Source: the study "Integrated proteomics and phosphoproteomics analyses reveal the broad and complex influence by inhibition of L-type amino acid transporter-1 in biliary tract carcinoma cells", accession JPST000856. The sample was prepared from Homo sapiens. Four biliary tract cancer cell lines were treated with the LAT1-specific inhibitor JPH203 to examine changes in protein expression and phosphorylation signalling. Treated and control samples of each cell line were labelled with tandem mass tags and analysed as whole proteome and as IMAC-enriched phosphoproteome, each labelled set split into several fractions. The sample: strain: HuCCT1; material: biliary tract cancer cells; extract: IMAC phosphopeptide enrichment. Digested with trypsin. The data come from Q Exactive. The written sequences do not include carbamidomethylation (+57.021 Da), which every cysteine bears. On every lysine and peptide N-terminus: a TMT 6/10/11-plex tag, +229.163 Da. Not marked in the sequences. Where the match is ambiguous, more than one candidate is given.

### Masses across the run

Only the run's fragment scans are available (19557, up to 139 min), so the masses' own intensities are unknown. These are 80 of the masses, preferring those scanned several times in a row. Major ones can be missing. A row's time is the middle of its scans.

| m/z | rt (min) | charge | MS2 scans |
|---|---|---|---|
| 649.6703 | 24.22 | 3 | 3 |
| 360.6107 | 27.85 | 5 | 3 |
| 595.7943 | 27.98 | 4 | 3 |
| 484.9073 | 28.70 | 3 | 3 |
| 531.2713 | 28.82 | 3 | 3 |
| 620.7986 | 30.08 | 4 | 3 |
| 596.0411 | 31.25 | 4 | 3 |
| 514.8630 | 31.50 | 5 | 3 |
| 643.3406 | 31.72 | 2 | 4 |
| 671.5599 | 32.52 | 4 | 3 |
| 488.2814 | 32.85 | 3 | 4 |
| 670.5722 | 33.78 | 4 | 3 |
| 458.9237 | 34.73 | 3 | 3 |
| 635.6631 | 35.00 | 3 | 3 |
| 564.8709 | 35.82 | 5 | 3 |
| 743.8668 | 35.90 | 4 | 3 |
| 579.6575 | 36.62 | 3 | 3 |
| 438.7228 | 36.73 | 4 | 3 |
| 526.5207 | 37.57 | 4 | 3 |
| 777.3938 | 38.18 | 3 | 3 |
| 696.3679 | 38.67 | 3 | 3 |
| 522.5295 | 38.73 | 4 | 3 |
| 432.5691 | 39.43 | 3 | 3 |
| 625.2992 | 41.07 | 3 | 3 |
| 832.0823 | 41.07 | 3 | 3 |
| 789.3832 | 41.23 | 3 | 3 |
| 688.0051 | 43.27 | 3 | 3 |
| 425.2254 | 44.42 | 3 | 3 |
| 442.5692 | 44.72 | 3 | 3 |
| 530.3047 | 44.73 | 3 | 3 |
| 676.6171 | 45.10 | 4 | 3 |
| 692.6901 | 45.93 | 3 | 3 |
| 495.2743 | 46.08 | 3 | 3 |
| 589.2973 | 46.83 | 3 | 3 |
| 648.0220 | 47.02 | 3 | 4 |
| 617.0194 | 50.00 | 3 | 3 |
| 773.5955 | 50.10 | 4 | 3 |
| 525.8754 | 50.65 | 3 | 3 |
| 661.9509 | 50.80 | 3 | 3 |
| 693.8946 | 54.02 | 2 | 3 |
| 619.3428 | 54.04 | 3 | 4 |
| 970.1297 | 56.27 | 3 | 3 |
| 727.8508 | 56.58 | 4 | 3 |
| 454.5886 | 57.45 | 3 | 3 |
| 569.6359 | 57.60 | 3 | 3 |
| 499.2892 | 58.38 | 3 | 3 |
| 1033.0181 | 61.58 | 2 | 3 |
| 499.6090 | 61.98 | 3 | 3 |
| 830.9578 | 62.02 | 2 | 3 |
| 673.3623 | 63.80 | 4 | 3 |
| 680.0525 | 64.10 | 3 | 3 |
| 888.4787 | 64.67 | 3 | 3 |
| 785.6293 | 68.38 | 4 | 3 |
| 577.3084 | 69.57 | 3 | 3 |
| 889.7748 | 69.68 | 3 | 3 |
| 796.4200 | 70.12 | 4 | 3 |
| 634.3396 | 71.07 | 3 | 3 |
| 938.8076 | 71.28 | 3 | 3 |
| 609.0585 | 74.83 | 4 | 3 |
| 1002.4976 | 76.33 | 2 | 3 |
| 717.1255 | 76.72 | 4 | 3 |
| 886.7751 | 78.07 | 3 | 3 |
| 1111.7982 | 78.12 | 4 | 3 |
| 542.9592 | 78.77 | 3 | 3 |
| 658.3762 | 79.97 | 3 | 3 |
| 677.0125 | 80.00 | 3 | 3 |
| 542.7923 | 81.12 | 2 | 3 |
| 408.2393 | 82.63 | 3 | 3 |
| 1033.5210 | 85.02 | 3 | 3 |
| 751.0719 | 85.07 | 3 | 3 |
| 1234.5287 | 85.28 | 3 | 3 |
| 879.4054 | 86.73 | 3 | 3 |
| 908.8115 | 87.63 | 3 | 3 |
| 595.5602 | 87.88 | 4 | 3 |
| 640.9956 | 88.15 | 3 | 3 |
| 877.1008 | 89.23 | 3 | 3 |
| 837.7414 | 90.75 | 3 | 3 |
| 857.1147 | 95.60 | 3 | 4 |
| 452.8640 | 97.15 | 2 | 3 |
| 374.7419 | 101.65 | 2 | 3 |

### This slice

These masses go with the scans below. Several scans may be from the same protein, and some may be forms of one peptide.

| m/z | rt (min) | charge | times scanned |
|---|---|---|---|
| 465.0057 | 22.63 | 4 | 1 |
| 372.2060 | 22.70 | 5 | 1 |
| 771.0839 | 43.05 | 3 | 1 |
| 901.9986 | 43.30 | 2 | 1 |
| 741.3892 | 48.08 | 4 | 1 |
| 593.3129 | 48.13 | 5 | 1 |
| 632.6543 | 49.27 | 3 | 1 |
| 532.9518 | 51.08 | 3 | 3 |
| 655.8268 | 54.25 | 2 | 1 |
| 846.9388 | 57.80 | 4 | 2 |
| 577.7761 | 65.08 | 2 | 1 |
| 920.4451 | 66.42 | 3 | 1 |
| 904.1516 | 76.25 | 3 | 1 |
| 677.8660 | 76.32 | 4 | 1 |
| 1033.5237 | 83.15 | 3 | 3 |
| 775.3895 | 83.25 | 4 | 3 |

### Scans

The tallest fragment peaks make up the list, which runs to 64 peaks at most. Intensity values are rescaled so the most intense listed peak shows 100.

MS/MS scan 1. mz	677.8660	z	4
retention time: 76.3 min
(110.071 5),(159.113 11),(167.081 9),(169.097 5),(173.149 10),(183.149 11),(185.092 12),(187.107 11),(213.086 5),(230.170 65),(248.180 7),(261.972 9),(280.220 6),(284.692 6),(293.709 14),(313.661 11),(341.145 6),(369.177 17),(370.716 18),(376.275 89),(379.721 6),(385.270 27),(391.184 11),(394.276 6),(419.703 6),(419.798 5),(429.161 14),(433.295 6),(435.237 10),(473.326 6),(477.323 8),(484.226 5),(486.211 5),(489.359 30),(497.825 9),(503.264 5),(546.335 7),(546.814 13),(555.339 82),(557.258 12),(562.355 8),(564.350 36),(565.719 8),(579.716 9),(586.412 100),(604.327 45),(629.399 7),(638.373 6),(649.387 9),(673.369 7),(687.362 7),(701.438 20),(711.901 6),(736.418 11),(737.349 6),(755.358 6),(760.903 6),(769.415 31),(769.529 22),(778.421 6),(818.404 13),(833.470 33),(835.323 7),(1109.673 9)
Sequence: KLS(+79.97)PQDPSEDVSSVDPLK
P(correct): 99%
Also possible: nothing close
Source protein: HCLS1-binding protein 3 (HS1BP3, Q53T59)
Fragment annotation:
VS-CO internal	159.11
PS-H2O internal	167.08
VS-H2O internal	169.10
PS internal	185.09
VS internal	187.11
DP internal	213.09
tag ion	230.17
y3++	293.71
PQD internal	341.15
y1	376.28
b3-H3PO4++	385.27
DPSE internal	429.16
y2	489.36
b5-H3PO4++	497.83
b5++	546.81
b6-H3PO4++	555.34
y3	586.41
b6++	604.33
b8-H2O++	687.36
y4	701.44
b9-H3PO4++	711.90
b10-H3PO4++	769.42
b3-H3PO4	769.53
b10++	818.40
b6-H3PO4	1109.67

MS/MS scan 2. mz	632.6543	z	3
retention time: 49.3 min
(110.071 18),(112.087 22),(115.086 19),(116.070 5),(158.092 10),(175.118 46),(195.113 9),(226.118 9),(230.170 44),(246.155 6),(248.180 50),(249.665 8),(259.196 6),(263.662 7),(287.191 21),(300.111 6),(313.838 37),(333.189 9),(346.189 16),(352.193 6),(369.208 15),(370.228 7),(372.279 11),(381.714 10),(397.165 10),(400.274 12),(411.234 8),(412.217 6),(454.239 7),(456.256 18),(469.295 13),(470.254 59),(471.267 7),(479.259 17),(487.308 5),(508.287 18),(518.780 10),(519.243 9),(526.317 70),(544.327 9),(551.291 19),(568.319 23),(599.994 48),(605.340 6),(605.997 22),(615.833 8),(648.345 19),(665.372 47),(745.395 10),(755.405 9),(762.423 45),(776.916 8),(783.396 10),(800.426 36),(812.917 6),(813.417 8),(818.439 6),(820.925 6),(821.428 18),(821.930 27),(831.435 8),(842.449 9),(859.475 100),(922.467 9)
Sequence: GLS(+79.97)GPCRPPPPPQAR
P(correct): 99%
Also possible: nothing close
Source protein: Serine/threonine-protein kinase 17A (STK17A, Q9UEE5)
Fragment annotation:
imm(R-NH3)	112.09
y1-NH3	158.09
y1	175.12
PP internal	195.11
PQ internal	226.12
tag ion	230.17
y2	246.16
a1	259.20
b1	287.19
y6++	333.19
a2	372.28
y7++	381.71
b2	400.27
y4-NH3	454.24
b3-H3PO4	469.30
b7-H3PO4++	470.25
y4	471.27
y9++	508.29
b8-H3PO4++	518.78
b7++	519.24
b4-H3PO4	526.32
y5-NH3	551.29
y5	568.32
precursor-H3PO4+++	599.99
b10-H3PO4++	615.83
y6-NH3	648.35
y6	665.37
y7-NH3	745.40
y7	762.42
b13-H3PO4++	776.92
b6-H3PO4	783.40
y8-NH3	842.45
y8	859.48

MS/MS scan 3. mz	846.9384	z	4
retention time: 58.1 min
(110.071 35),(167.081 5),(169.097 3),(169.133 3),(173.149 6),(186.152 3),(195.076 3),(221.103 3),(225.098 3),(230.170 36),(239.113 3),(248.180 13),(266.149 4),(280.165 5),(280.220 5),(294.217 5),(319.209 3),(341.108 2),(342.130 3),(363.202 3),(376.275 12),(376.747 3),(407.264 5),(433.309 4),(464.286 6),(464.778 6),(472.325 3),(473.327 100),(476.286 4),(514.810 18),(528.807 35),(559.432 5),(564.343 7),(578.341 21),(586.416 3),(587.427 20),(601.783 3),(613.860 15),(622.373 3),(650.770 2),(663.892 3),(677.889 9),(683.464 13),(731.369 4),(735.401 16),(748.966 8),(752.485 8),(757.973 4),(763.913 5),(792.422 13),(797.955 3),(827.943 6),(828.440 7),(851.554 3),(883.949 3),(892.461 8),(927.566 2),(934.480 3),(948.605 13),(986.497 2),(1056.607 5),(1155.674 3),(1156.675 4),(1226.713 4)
Sequence: unknown

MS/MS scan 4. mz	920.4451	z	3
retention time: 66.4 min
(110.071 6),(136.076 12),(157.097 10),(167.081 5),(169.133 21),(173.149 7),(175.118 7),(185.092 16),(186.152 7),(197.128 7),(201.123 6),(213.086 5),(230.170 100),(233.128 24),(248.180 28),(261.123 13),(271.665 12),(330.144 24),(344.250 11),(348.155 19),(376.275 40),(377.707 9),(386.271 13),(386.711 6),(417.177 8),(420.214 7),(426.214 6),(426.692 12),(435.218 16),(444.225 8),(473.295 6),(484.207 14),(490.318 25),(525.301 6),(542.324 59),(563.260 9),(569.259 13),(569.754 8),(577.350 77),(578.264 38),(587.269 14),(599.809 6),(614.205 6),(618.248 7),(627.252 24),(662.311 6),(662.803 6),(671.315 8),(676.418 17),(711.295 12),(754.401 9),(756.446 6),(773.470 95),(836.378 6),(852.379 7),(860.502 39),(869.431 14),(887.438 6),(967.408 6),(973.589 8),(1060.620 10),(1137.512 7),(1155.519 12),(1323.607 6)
Sequence: RSS(+79.97)PDDGNDVSPYSLSPVSNK
P(correct): 75%
Also possible: RS(+79.97)SPDDGNDVSPYSLSPVSNK - 25%
Positional isomers that this scan does not fully resolve.
Source protein: Fizzy-related protein homolog (FZR1, Q9UM11)
Fragment annotation under the best match:
imm(Y)	136.08
SP-CO internal	157.10
SP-H2O internal	167.08
PV-CO internal	169.13
SP internal	185.09
PV internal	197.13
SL internal	201.12
PD internal	213.09
tag ion	230.17
PY-CO internal	233.13
PY internal	261.12
b3-H3PO4++	271.67
SPY-H2O internal	330.14
SPY internal	348.16
y1	376.28
b5-H3PO4++	377.71
b1	386.27
b5++	426.69
b6-H3PO4++	435.22
b6++	484.21
y2	490.32
b3-H3PO4	542.32
y3	577.35
b9-H3PO4++	578.26
PDDGND internal	614.21
b9-H2O++	618.25
b9++	627.25
b11-H3PO4++	671.32
y4	676.42
b11-H2O++	711.30
b5-H3PO4	754.40
y5-NH3	756.45
y5	773.47
b5	852.38
y6	860.50
b6-H3PO4	869.43
b6	967.41
y7	973.59
y8	1060.62
b9-H3PO4	1155.52

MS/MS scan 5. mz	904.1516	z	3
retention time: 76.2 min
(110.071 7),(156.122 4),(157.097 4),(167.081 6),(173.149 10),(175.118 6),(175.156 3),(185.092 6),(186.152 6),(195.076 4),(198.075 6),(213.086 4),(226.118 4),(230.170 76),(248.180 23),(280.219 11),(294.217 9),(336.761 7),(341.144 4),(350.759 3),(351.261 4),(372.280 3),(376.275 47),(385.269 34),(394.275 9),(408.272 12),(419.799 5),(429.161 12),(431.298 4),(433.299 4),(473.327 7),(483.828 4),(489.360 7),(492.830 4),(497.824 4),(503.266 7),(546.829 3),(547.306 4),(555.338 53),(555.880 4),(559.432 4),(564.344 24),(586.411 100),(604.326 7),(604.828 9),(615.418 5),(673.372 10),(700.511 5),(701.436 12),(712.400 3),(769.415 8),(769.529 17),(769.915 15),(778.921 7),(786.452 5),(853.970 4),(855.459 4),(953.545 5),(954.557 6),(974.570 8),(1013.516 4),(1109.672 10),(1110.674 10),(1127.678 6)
Sequence: KLS(+79.97)PQDPSEDVSSVDPLK as its M+2 isotope
P(correct): 90%
Also possible: nothing close
Source protein: HCLS1-binding protein 3 (HS1BP3, Q53T59)
Fragment annotation:
PS-CO internal	157.10
PS-H2O internal	167.08
PS internal	185.09
DP internal	213.09
PQ internal	226.12
tag ion	230.17
b1++	294.22
PQD internal	341.14
b2++	350.76
b2++ 13C	351.26
y1	376.28
b3-H3PO4++	385.27
DPSE internal	429.16
y2	489.36
b5-H3PO4++	497.82
b6-H3PO4++	555.34
a1	559.43
y3	586.41
b6++	604.33
b6++ 13C	604.83
b2	700.51
y4	701.44
b10-H3PO4++	769.42
b3-H3PO4	769.53
b10-H3PO4++ 13C	769.92
y7	974.57
b6-H3PO4	1109.67
b6-H3PO4 13C	1110.67

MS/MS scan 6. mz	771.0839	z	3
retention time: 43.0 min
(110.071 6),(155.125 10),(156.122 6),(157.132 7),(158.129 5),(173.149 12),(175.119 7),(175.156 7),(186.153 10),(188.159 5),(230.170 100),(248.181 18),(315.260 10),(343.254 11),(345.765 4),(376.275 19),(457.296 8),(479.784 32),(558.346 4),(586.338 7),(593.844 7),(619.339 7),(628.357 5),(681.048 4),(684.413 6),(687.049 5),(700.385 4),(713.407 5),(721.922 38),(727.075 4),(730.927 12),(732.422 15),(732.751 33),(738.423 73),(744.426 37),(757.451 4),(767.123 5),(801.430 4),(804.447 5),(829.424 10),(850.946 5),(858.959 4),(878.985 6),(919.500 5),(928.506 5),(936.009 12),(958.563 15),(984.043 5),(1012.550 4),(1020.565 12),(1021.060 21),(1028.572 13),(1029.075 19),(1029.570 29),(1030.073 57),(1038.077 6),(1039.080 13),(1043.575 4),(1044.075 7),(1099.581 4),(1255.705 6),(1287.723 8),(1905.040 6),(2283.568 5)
Sequence: INENEKS(+79.97)PSQNRK
P(correct): 99%
Also possible: nothing close
Source protein: Fizzy-related protein homolog (FZR1, Q9UM11)
Fragment annotation:
tag ion	230.17
a1	315.26
b1	343.25
y1	376.28
b2	457.30
y6++	479.78
a3	558.35
b3	586.34
b6++	593.84
b7-H3PO4++	628.36
b4	700.39
precursor-H3PO4+++	738.42
y4-NH3	757.45
a5	801.43
b5	829.42
y11-H3PO4++	878.99
b12-H3PO4++	919.50
y12-H3PO4++	936.01
y6	958.56
b7-H3PO4	1255.71

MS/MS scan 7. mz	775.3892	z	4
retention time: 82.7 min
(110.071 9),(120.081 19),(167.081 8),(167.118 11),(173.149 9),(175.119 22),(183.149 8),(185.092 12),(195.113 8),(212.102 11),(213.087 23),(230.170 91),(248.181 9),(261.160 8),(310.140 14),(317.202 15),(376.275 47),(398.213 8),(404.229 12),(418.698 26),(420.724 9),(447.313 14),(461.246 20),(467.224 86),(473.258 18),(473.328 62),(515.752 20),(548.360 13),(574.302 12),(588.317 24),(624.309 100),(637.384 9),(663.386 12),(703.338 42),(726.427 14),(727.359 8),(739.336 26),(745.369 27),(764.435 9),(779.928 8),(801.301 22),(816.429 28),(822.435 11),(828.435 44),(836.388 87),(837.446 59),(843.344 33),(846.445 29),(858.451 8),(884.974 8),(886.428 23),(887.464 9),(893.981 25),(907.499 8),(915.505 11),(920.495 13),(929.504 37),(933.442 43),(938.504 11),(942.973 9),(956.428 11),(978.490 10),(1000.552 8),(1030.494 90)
Sequence: SS(+79.97)STGNLLDKDDLAIPPPDYGAASR
P(correct): 50%
Also possible: SSS(+79.97)TGNLLDKDDLAIPPPDYGAASR - 35%; SSST(+79.97)GNLLDKDDLAIPPPDYGAASR - 10%
Positional isomers that this scan does not fully resolve.
Source protein: BAR/IMD domain-containing adapter protein 2 (BAIAP2, Q9UQB8)
Fragment annotation under the best match:
PP-CO internal	167.12
y1	175.12
PD-CO internal	185.09
PP internal	195.11
PD internal	213.09
tag ion	230.17
PPD internal	310.14
b1	317.20
y4	404.23
y8++	418.70
y5	461.25
y9++	467.22
b3-H3PO4	473.26
y10++	515.75
b4-H3PO4	574.30
DKD internal	588.32
y6	624.31
y7	739.34
b6-H3PO4	745.37
b11-H3PO4++	779.93
y8	836.39
b12-H3PO4++	837.45
b6	843.34
b7-H3PO4	858.45
b12++	886.43
b13-H3PO4++	893.98
b14-H3PO4++	929.50
y9	933.44
b13++	942.97
b7	956.43
b14++	978.49
y10	1030.49

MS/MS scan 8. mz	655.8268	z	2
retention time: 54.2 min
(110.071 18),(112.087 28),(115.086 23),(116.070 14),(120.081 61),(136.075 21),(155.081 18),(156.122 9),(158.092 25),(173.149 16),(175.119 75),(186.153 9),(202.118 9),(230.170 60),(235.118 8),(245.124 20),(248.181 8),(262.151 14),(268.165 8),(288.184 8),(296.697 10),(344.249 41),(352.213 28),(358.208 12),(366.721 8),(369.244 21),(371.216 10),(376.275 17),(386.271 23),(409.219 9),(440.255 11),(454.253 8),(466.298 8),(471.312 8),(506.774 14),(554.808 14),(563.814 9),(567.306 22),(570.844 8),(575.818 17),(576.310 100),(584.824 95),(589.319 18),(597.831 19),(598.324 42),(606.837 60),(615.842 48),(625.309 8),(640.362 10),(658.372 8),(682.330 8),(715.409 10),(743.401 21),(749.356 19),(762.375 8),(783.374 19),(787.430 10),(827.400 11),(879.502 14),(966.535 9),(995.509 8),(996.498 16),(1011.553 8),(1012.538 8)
Sequence: RTTS(+79.97)FFSR
P(correct): 75%
Also possible: RTT(+79.97)SFFSR - 10%; RT(+79.97)TSFFSR - 10%
Positional isomers that this scan does not fully resolve.
Source protein: FERM domain-containing protein 8 (FRMD8, Q9BZ67)
Fragment annotation under the best match:
imm(R-NH3)	112.09
imm(F)	120.08
y1-NH3	158.09
y1	175.12
tag ion	230.17
y2-NH3	245.12
y2	262.15
b1	386.27
y3	409.22
precursor-H3PO4++	606.84
y5-H3PO4	625.31
y7-H3PO4	827.40

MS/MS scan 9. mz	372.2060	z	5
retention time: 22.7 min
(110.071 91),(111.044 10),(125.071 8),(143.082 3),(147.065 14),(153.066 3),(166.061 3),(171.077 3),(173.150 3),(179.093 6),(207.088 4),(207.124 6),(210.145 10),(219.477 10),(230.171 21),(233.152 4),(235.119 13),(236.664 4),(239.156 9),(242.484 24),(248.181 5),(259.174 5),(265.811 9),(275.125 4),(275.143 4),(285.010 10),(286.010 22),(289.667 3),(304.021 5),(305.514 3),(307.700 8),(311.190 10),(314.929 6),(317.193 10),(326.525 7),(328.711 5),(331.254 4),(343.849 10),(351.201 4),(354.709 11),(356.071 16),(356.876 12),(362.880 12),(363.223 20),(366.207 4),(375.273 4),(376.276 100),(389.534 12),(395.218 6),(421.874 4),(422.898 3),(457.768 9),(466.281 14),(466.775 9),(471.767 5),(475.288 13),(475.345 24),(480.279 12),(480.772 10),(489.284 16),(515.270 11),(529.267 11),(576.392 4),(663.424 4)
Sequence: RNRS(+79.97)PHHSTVK
P(correct): 99%
Also possible: nothing close
Source protein: Smad nuclear-interacting protein 1 (SNIP1, Q8TAD8)
Fragment annotation:
imm(H)	110.07
b3+++	219.48
tag ion	230.17
b4+++	275.14
b3++	328.71
b4-H3PO4++	363.22
y1	376.28
y2	475.35
b6-H3PO4++	480.28
b6++	529.27
y3	576.39
y4	663.42

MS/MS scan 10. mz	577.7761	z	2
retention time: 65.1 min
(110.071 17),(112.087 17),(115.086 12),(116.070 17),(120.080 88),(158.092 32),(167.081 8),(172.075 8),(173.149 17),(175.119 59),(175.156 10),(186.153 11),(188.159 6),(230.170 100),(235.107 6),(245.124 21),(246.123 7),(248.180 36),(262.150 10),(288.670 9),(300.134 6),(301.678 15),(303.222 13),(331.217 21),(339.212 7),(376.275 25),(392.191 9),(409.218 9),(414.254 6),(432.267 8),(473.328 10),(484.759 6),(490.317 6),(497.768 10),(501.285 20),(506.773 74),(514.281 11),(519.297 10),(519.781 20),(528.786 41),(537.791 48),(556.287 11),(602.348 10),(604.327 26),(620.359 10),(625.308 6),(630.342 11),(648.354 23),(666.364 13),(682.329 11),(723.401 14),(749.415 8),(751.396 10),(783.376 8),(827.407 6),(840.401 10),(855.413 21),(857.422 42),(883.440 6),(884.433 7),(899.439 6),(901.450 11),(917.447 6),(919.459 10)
Sequence: TTS(+79.97)FFSR
P(correct): 98%
Also possible: nothing close
Source protein: FERM domain-containing protein 8 (FRMD8, Q9BZ67)
Fragment annotation:
imm(R-NH3)	112.09
imm(F)	120.08
y1-NH3	158.09
y1	175.12
tag ion	230.17
y2-NH3	245.12
y2	262.15
a1	303.22
b1	331.22
y3-NH3	392.19
y3	409.22
b2-H2O	414.25
b2	432.27
b3-H3PO4	501.29
precursor-H3PO4++	528.79
y4	556.29
y5-H3PO4	625.31
b4-H3PO4	648.35

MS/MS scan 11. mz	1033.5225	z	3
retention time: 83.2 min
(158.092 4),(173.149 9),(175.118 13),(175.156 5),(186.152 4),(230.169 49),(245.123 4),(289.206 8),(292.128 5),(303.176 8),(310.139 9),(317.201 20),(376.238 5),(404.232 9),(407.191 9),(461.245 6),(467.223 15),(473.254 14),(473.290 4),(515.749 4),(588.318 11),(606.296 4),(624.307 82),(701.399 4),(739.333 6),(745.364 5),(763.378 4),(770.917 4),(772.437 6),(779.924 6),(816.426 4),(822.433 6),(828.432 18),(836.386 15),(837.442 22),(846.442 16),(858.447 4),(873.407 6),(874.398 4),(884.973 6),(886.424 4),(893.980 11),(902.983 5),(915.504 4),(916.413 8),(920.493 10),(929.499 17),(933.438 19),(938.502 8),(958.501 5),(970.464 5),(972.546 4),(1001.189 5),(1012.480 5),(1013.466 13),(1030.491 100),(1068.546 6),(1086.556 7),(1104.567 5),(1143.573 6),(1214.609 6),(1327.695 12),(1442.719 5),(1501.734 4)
Sequence: SSS(+79.97)TGNLLDKDDLAIPPPDYGAASR
P(correct): 75%
Also possible: SSST(+79.97)GNLLDKDDLAIPPPDYGAASR - 20%
Positional isomers that this scan does not fully resolve.
Source protein: BAR/IMD domain-containing adapter protein 2 (BAIAP2, Q9UQB8)
Fragment annotation under the best match:
y1-NH3	158.09
y1	175.12
tag ion	230.17
y2-NH3	245.12
a1	289.21
YGA internal	292.13
PPD internal	310.14
b1	317.20
a2	376.24
b2	404.23
PPPD internal	407.19
y5	461.25
y9++	467.22
b3-H3PO4	473.25
DK internal	473.29
y10++	515.75
DKD internal	588.32
y6-H2O	606.30
y6	624.31
LDKD internal	701.40
y7	739.33
b6-H3PO4	745.36
b11-H3PO4++	779.92
y8	836.39
b12-H3PO4++	837.44
b7-H3PO4	858.45
b12++	886.42
b13-H3PO4++	893.98
y9-NH3	916.41
b14-H3PO4++	929.50
y9	933.44
y10-H2O	1012.48
y10-NH3	1013.47
y10	1030.49
b9-H3PO4	1086.56
y11	1143.57
y12	1214.61
y13	1327.70
y14	1442.72

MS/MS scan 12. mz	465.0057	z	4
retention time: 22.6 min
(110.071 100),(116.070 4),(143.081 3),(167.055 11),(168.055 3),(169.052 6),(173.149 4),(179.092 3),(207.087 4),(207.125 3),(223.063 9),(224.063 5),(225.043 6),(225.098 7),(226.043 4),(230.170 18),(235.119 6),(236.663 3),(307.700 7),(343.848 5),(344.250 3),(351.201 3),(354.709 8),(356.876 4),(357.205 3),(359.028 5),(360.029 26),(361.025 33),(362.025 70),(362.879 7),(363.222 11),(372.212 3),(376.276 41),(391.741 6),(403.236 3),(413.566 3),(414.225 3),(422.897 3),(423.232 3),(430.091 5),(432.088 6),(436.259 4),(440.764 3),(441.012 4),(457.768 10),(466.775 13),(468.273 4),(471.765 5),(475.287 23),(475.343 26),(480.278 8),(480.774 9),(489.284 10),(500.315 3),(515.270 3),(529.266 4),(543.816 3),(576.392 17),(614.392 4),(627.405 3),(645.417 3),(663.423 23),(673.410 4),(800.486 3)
Same neutral mass as scan 9, at another charge and at about the same time. The peaks in common include scan 9's b6++, y1, y2, y3 and y4.
Sequence: RNRS(+79.97)PHHSTVK
P(correct): 99%
Also possible: nothing close
Source protein: Smad nuclear-interacting protein 1 (SNIP1, Q8TAD8)
Fragment annotation:
imm(H)	110.07
tag ion	230.17
b4-H3PO4++	363.22
y1	376.28
y5-H2O++	391.74
y2	475.34
b6-H3PO4++	480.28
b2	500.32
b6++	529.27
y3	576.39
y4-H2O	645.42
y4	663.42
y5	800.49

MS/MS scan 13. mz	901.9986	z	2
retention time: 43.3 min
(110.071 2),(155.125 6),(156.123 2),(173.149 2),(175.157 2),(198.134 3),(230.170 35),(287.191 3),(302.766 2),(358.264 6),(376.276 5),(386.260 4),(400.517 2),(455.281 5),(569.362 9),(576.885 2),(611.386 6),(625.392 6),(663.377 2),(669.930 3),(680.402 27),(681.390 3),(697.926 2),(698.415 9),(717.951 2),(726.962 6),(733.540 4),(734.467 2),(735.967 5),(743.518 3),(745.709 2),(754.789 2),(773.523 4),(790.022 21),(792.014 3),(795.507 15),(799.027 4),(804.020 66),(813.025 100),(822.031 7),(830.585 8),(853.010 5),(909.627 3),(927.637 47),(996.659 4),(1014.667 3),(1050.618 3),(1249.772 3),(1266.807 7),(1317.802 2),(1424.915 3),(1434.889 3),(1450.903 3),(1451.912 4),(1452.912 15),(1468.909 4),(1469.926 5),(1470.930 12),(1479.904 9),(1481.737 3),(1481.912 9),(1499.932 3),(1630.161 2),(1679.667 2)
Sequence: GVS(+79.97)RS(+79.97)PPKK
P(correct): 99%
Also possible: nothing close
Source protein: Smad nuclear-interacting protein 1 (SNIP1, Q8TAD8)
Fragment annotation:
tag ion	230.17
b1	287.19
a2	358.26
y1	376.28
b2	386.26
b3-H3PO4	455.28
y6-H3PO4++	576.89
b4-H3PO4	611.39
y2	733.54
y3	830.59
precursor-H3PO4++	853.01
y4-H2O	909.63
y4	927.64
y5-H3PO4	996.66

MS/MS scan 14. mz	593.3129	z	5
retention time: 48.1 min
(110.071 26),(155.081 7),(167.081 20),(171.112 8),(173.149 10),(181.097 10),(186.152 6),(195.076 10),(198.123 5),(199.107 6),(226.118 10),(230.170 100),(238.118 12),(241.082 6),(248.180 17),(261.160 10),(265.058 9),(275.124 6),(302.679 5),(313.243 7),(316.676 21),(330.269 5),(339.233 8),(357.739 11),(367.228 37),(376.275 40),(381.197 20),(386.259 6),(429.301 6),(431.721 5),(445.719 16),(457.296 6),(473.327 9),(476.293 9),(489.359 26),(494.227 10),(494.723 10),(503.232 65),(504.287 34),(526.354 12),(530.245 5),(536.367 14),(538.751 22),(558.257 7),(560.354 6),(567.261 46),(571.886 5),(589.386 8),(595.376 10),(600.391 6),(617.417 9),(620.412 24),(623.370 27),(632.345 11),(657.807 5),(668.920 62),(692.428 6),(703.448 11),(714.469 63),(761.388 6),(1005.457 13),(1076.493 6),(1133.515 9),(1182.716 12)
Sequence: HHQEEDAGPTQPS(+79.97)PAKPQLK
P(correct): 90%
Also possible: HHQEEDAGPT(+79.97)QPSPAKPQLK - 5%
Positional isomers that this scan does not fully resolve.
Source protein: INO80 complex subunit B (INO80B, Q9C086)
Fragment annotation under the best match:
imm(H)	110.07
GP internal	155.08
PT-CO internal	171.11
PT-H2O internal	181.10
QP-CO internal	198.12
PT internal	199.11
QP internal	226.12
tag ion	230.17
PS(+79.97) internal	265.06
b3++	316.68
a1	339.23
y4++	357.74
b1	367.23
y1	376.28
b4++	381.20
AK internal	429.30
b5++	445.72
a2	476.29
y2	489.36
b6-H2O++	494.23
b6-NH3++	494.72
b6++	503.23
b2	504.29
PAK internal	526.35
y5++	536.37
b7++	538.75
b8-H2O++	558.26
b8++	567.26
y6++	571.89
y3-NH3	600.39
y3	617.42
y7++	620.41
b3	632.35
y9-H3PO4++	703.45
y4	714.47
b4	761.39
b6	1005.46
b7	1076.49
b8	1133.52

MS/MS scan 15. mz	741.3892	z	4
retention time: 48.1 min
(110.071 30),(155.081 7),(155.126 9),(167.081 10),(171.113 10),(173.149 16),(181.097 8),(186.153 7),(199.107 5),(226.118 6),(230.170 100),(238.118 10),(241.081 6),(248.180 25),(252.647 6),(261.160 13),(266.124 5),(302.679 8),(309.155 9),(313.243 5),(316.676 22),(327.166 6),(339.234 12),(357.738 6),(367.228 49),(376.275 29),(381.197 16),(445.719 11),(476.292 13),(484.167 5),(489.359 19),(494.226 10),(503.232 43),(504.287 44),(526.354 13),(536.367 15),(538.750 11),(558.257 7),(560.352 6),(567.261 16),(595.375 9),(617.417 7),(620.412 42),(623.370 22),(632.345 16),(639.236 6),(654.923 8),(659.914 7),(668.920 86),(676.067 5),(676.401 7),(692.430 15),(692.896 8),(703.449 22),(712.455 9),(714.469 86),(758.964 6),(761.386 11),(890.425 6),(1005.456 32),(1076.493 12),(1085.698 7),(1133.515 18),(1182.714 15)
The same neutral mass as scan 14, at another charge and at about the same time. The peaks in common include that scan's b8++, y1, y2, y3, y4, y4++, y5++ and y7++.
Sequence: HHQEEDAGPTQPS(+79.97)PAKPQLK
P(correct): 95%
Also possible: nothing close
Source protein: INO80 complex subunit B (INO80B, Q9C086)
Fragment annotation:
imm(H)	110.07
GP internal	155.08
PT-CO internal	171.11
PT-H2O internal	181.10
PT internal	199.11
QP internal	226.12
tag ion	230.17
b2++	252.65
HQ internal	266.12
PTQ-H2O internal	309.16
b3++	316.68
PTQ internal	327.17
a1	339.23
y4++	357.74
b1	367.23
y1	376.28
b4++	381.20
b5++	445.72
a2	476.29
y2	489.36
b6-H2O++	494.23
b6++	503.23
b2	504.29
PAK internal	526.35
y5++	536.37
b7++	538.75
b8-H2O++	558.26
b8++	567.26
y3	617.42
y7++	620.41
b3	632.35
y8-H3PO4++	654.92
y9-H3PO4++	703.45
y4	714.47
b4	761.39
b5	890.43
b6	1005.46
b7	1076.49
b8	1133.52

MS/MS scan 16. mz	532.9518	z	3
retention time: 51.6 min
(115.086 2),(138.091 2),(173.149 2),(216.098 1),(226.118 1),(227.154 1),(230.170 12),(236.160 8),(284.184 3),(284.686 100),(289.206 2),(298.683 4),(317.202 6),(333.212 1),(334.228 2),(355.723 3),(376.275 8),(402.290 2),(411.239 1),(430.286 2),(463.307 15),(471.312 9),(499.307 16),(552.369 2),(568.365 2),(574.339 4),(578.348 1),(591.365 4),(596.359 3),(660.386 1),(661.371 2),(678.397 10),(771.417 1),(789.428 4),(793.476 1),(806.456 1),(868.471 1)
Sequence: SLS(+79.97)PPQSQSK
P(correct): 99%
Also possible: nothing close
Source protein: BAR/IMD domain-containing adapter protein 2 (BAIAP2, Q9UQB8)
Fragment annotation:
tag ion	230.17
a1	289.21
b1	317.20
y1	376.28
a2	402.29
b2	430.29
y2	463.31
b3-H3PO4	499.31
y3-NH3	574.34
y3	591.37
b4-H3PO4	596.36
y4-H2O	660.39
y4-NH3	661.37
y4	678.40
y5-NH3	789.43
y5	806.46

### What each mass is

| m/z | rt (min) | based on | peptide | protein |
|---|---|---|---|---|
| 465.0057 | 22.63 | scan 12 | RNRS(+79.97)PHHSTVK | SNIP1 |
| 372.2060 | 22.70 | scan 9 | RNRS(+79.97)PHHSTVK | SNIP1 |
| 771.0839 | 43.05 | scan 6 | INENEKS(+79.97)PSQNRK | FZR1 |
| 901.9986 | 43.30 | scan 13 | GVS(+79.97)RS(+79.97)PPKK | SNIP1 |
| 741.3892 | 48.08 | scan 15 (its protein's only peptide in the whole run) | HHQEEDAGPTQPS(+79.97)PAKPQLK | INO80B (rests on one peptide) |
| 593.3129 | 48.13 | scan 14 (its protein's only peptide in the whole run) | HHQEEDAGPTQPS(+79.97)PAKPQLK (site uncertain) | INO80B (rests on one peptide) |
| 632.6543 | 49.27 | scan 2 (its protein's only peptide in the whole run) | GLS(+79.97)GPCRPPPPPQAR | STK17A (rests on one peptide) |
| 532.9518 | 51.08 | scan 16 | SLS(+79.97)PPQSQSK | BAIAP2 |
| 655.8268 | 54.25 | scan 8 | RTTS(+79.97)FFSR (site uncertain) | FRMD8 |
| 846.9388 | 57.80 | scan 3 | no label | - |
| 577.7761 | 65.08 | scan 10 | TTS(+79.97)FFSR | FRMD8 |
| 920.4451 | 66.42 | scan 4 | RSS(+79.97)PDDGNDVSPYSLSPVSNK (site uncertain) | FZR1 |
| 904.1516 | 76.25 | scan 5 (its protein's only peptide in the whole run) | KLS(+79.97)PQDPSEDVSSVDPLK as its M+2 isotope | HS1BP3 (rests on one peptide) |
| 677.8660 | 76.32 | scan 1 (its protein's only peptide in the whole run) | KLS(+79.97)PQDPSEDVSSVDPLK | HS1BP3 (rests on one peptide) |
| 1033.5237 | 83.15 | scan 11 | SSS(+79.97)TGNLLDKDDLAIPPPDYGAASR (site uncertain) | BAIAP2 |
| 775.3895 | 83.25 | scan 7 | SS(+79.97)STGNLLDKDDLAIPPPDYGAASR (site uncertain) | BAIAP2 |

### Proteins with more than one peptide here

- Scans 4 and 6: 2 peptides of Fizzy-related protein homolog (FZR1, Q9UM11). These scans cover residues 64-76 and 136-156 of its 496 residues.
- Scans 7, 11 and 16: 2 peptides of BAR/IMD domain-containing adapter protein 2 (BAIAP2, Q9UQB8). These scans cover residues 323-332 and 452-476 of its 552 residues.
- Scans 8 and 10: 2 peptides of FERM domain-containing protein 8 (FRMD8, Q9BZ67). These scans cover residues 436-443 of its 464 residues.
- Scans 9, 12 and 13: 2 peptides of Smad nuclear-interacting protein 1 (SNIP1, Q8TAD8). These scans cover residues 72-80 and 96-106 of its 396 residues.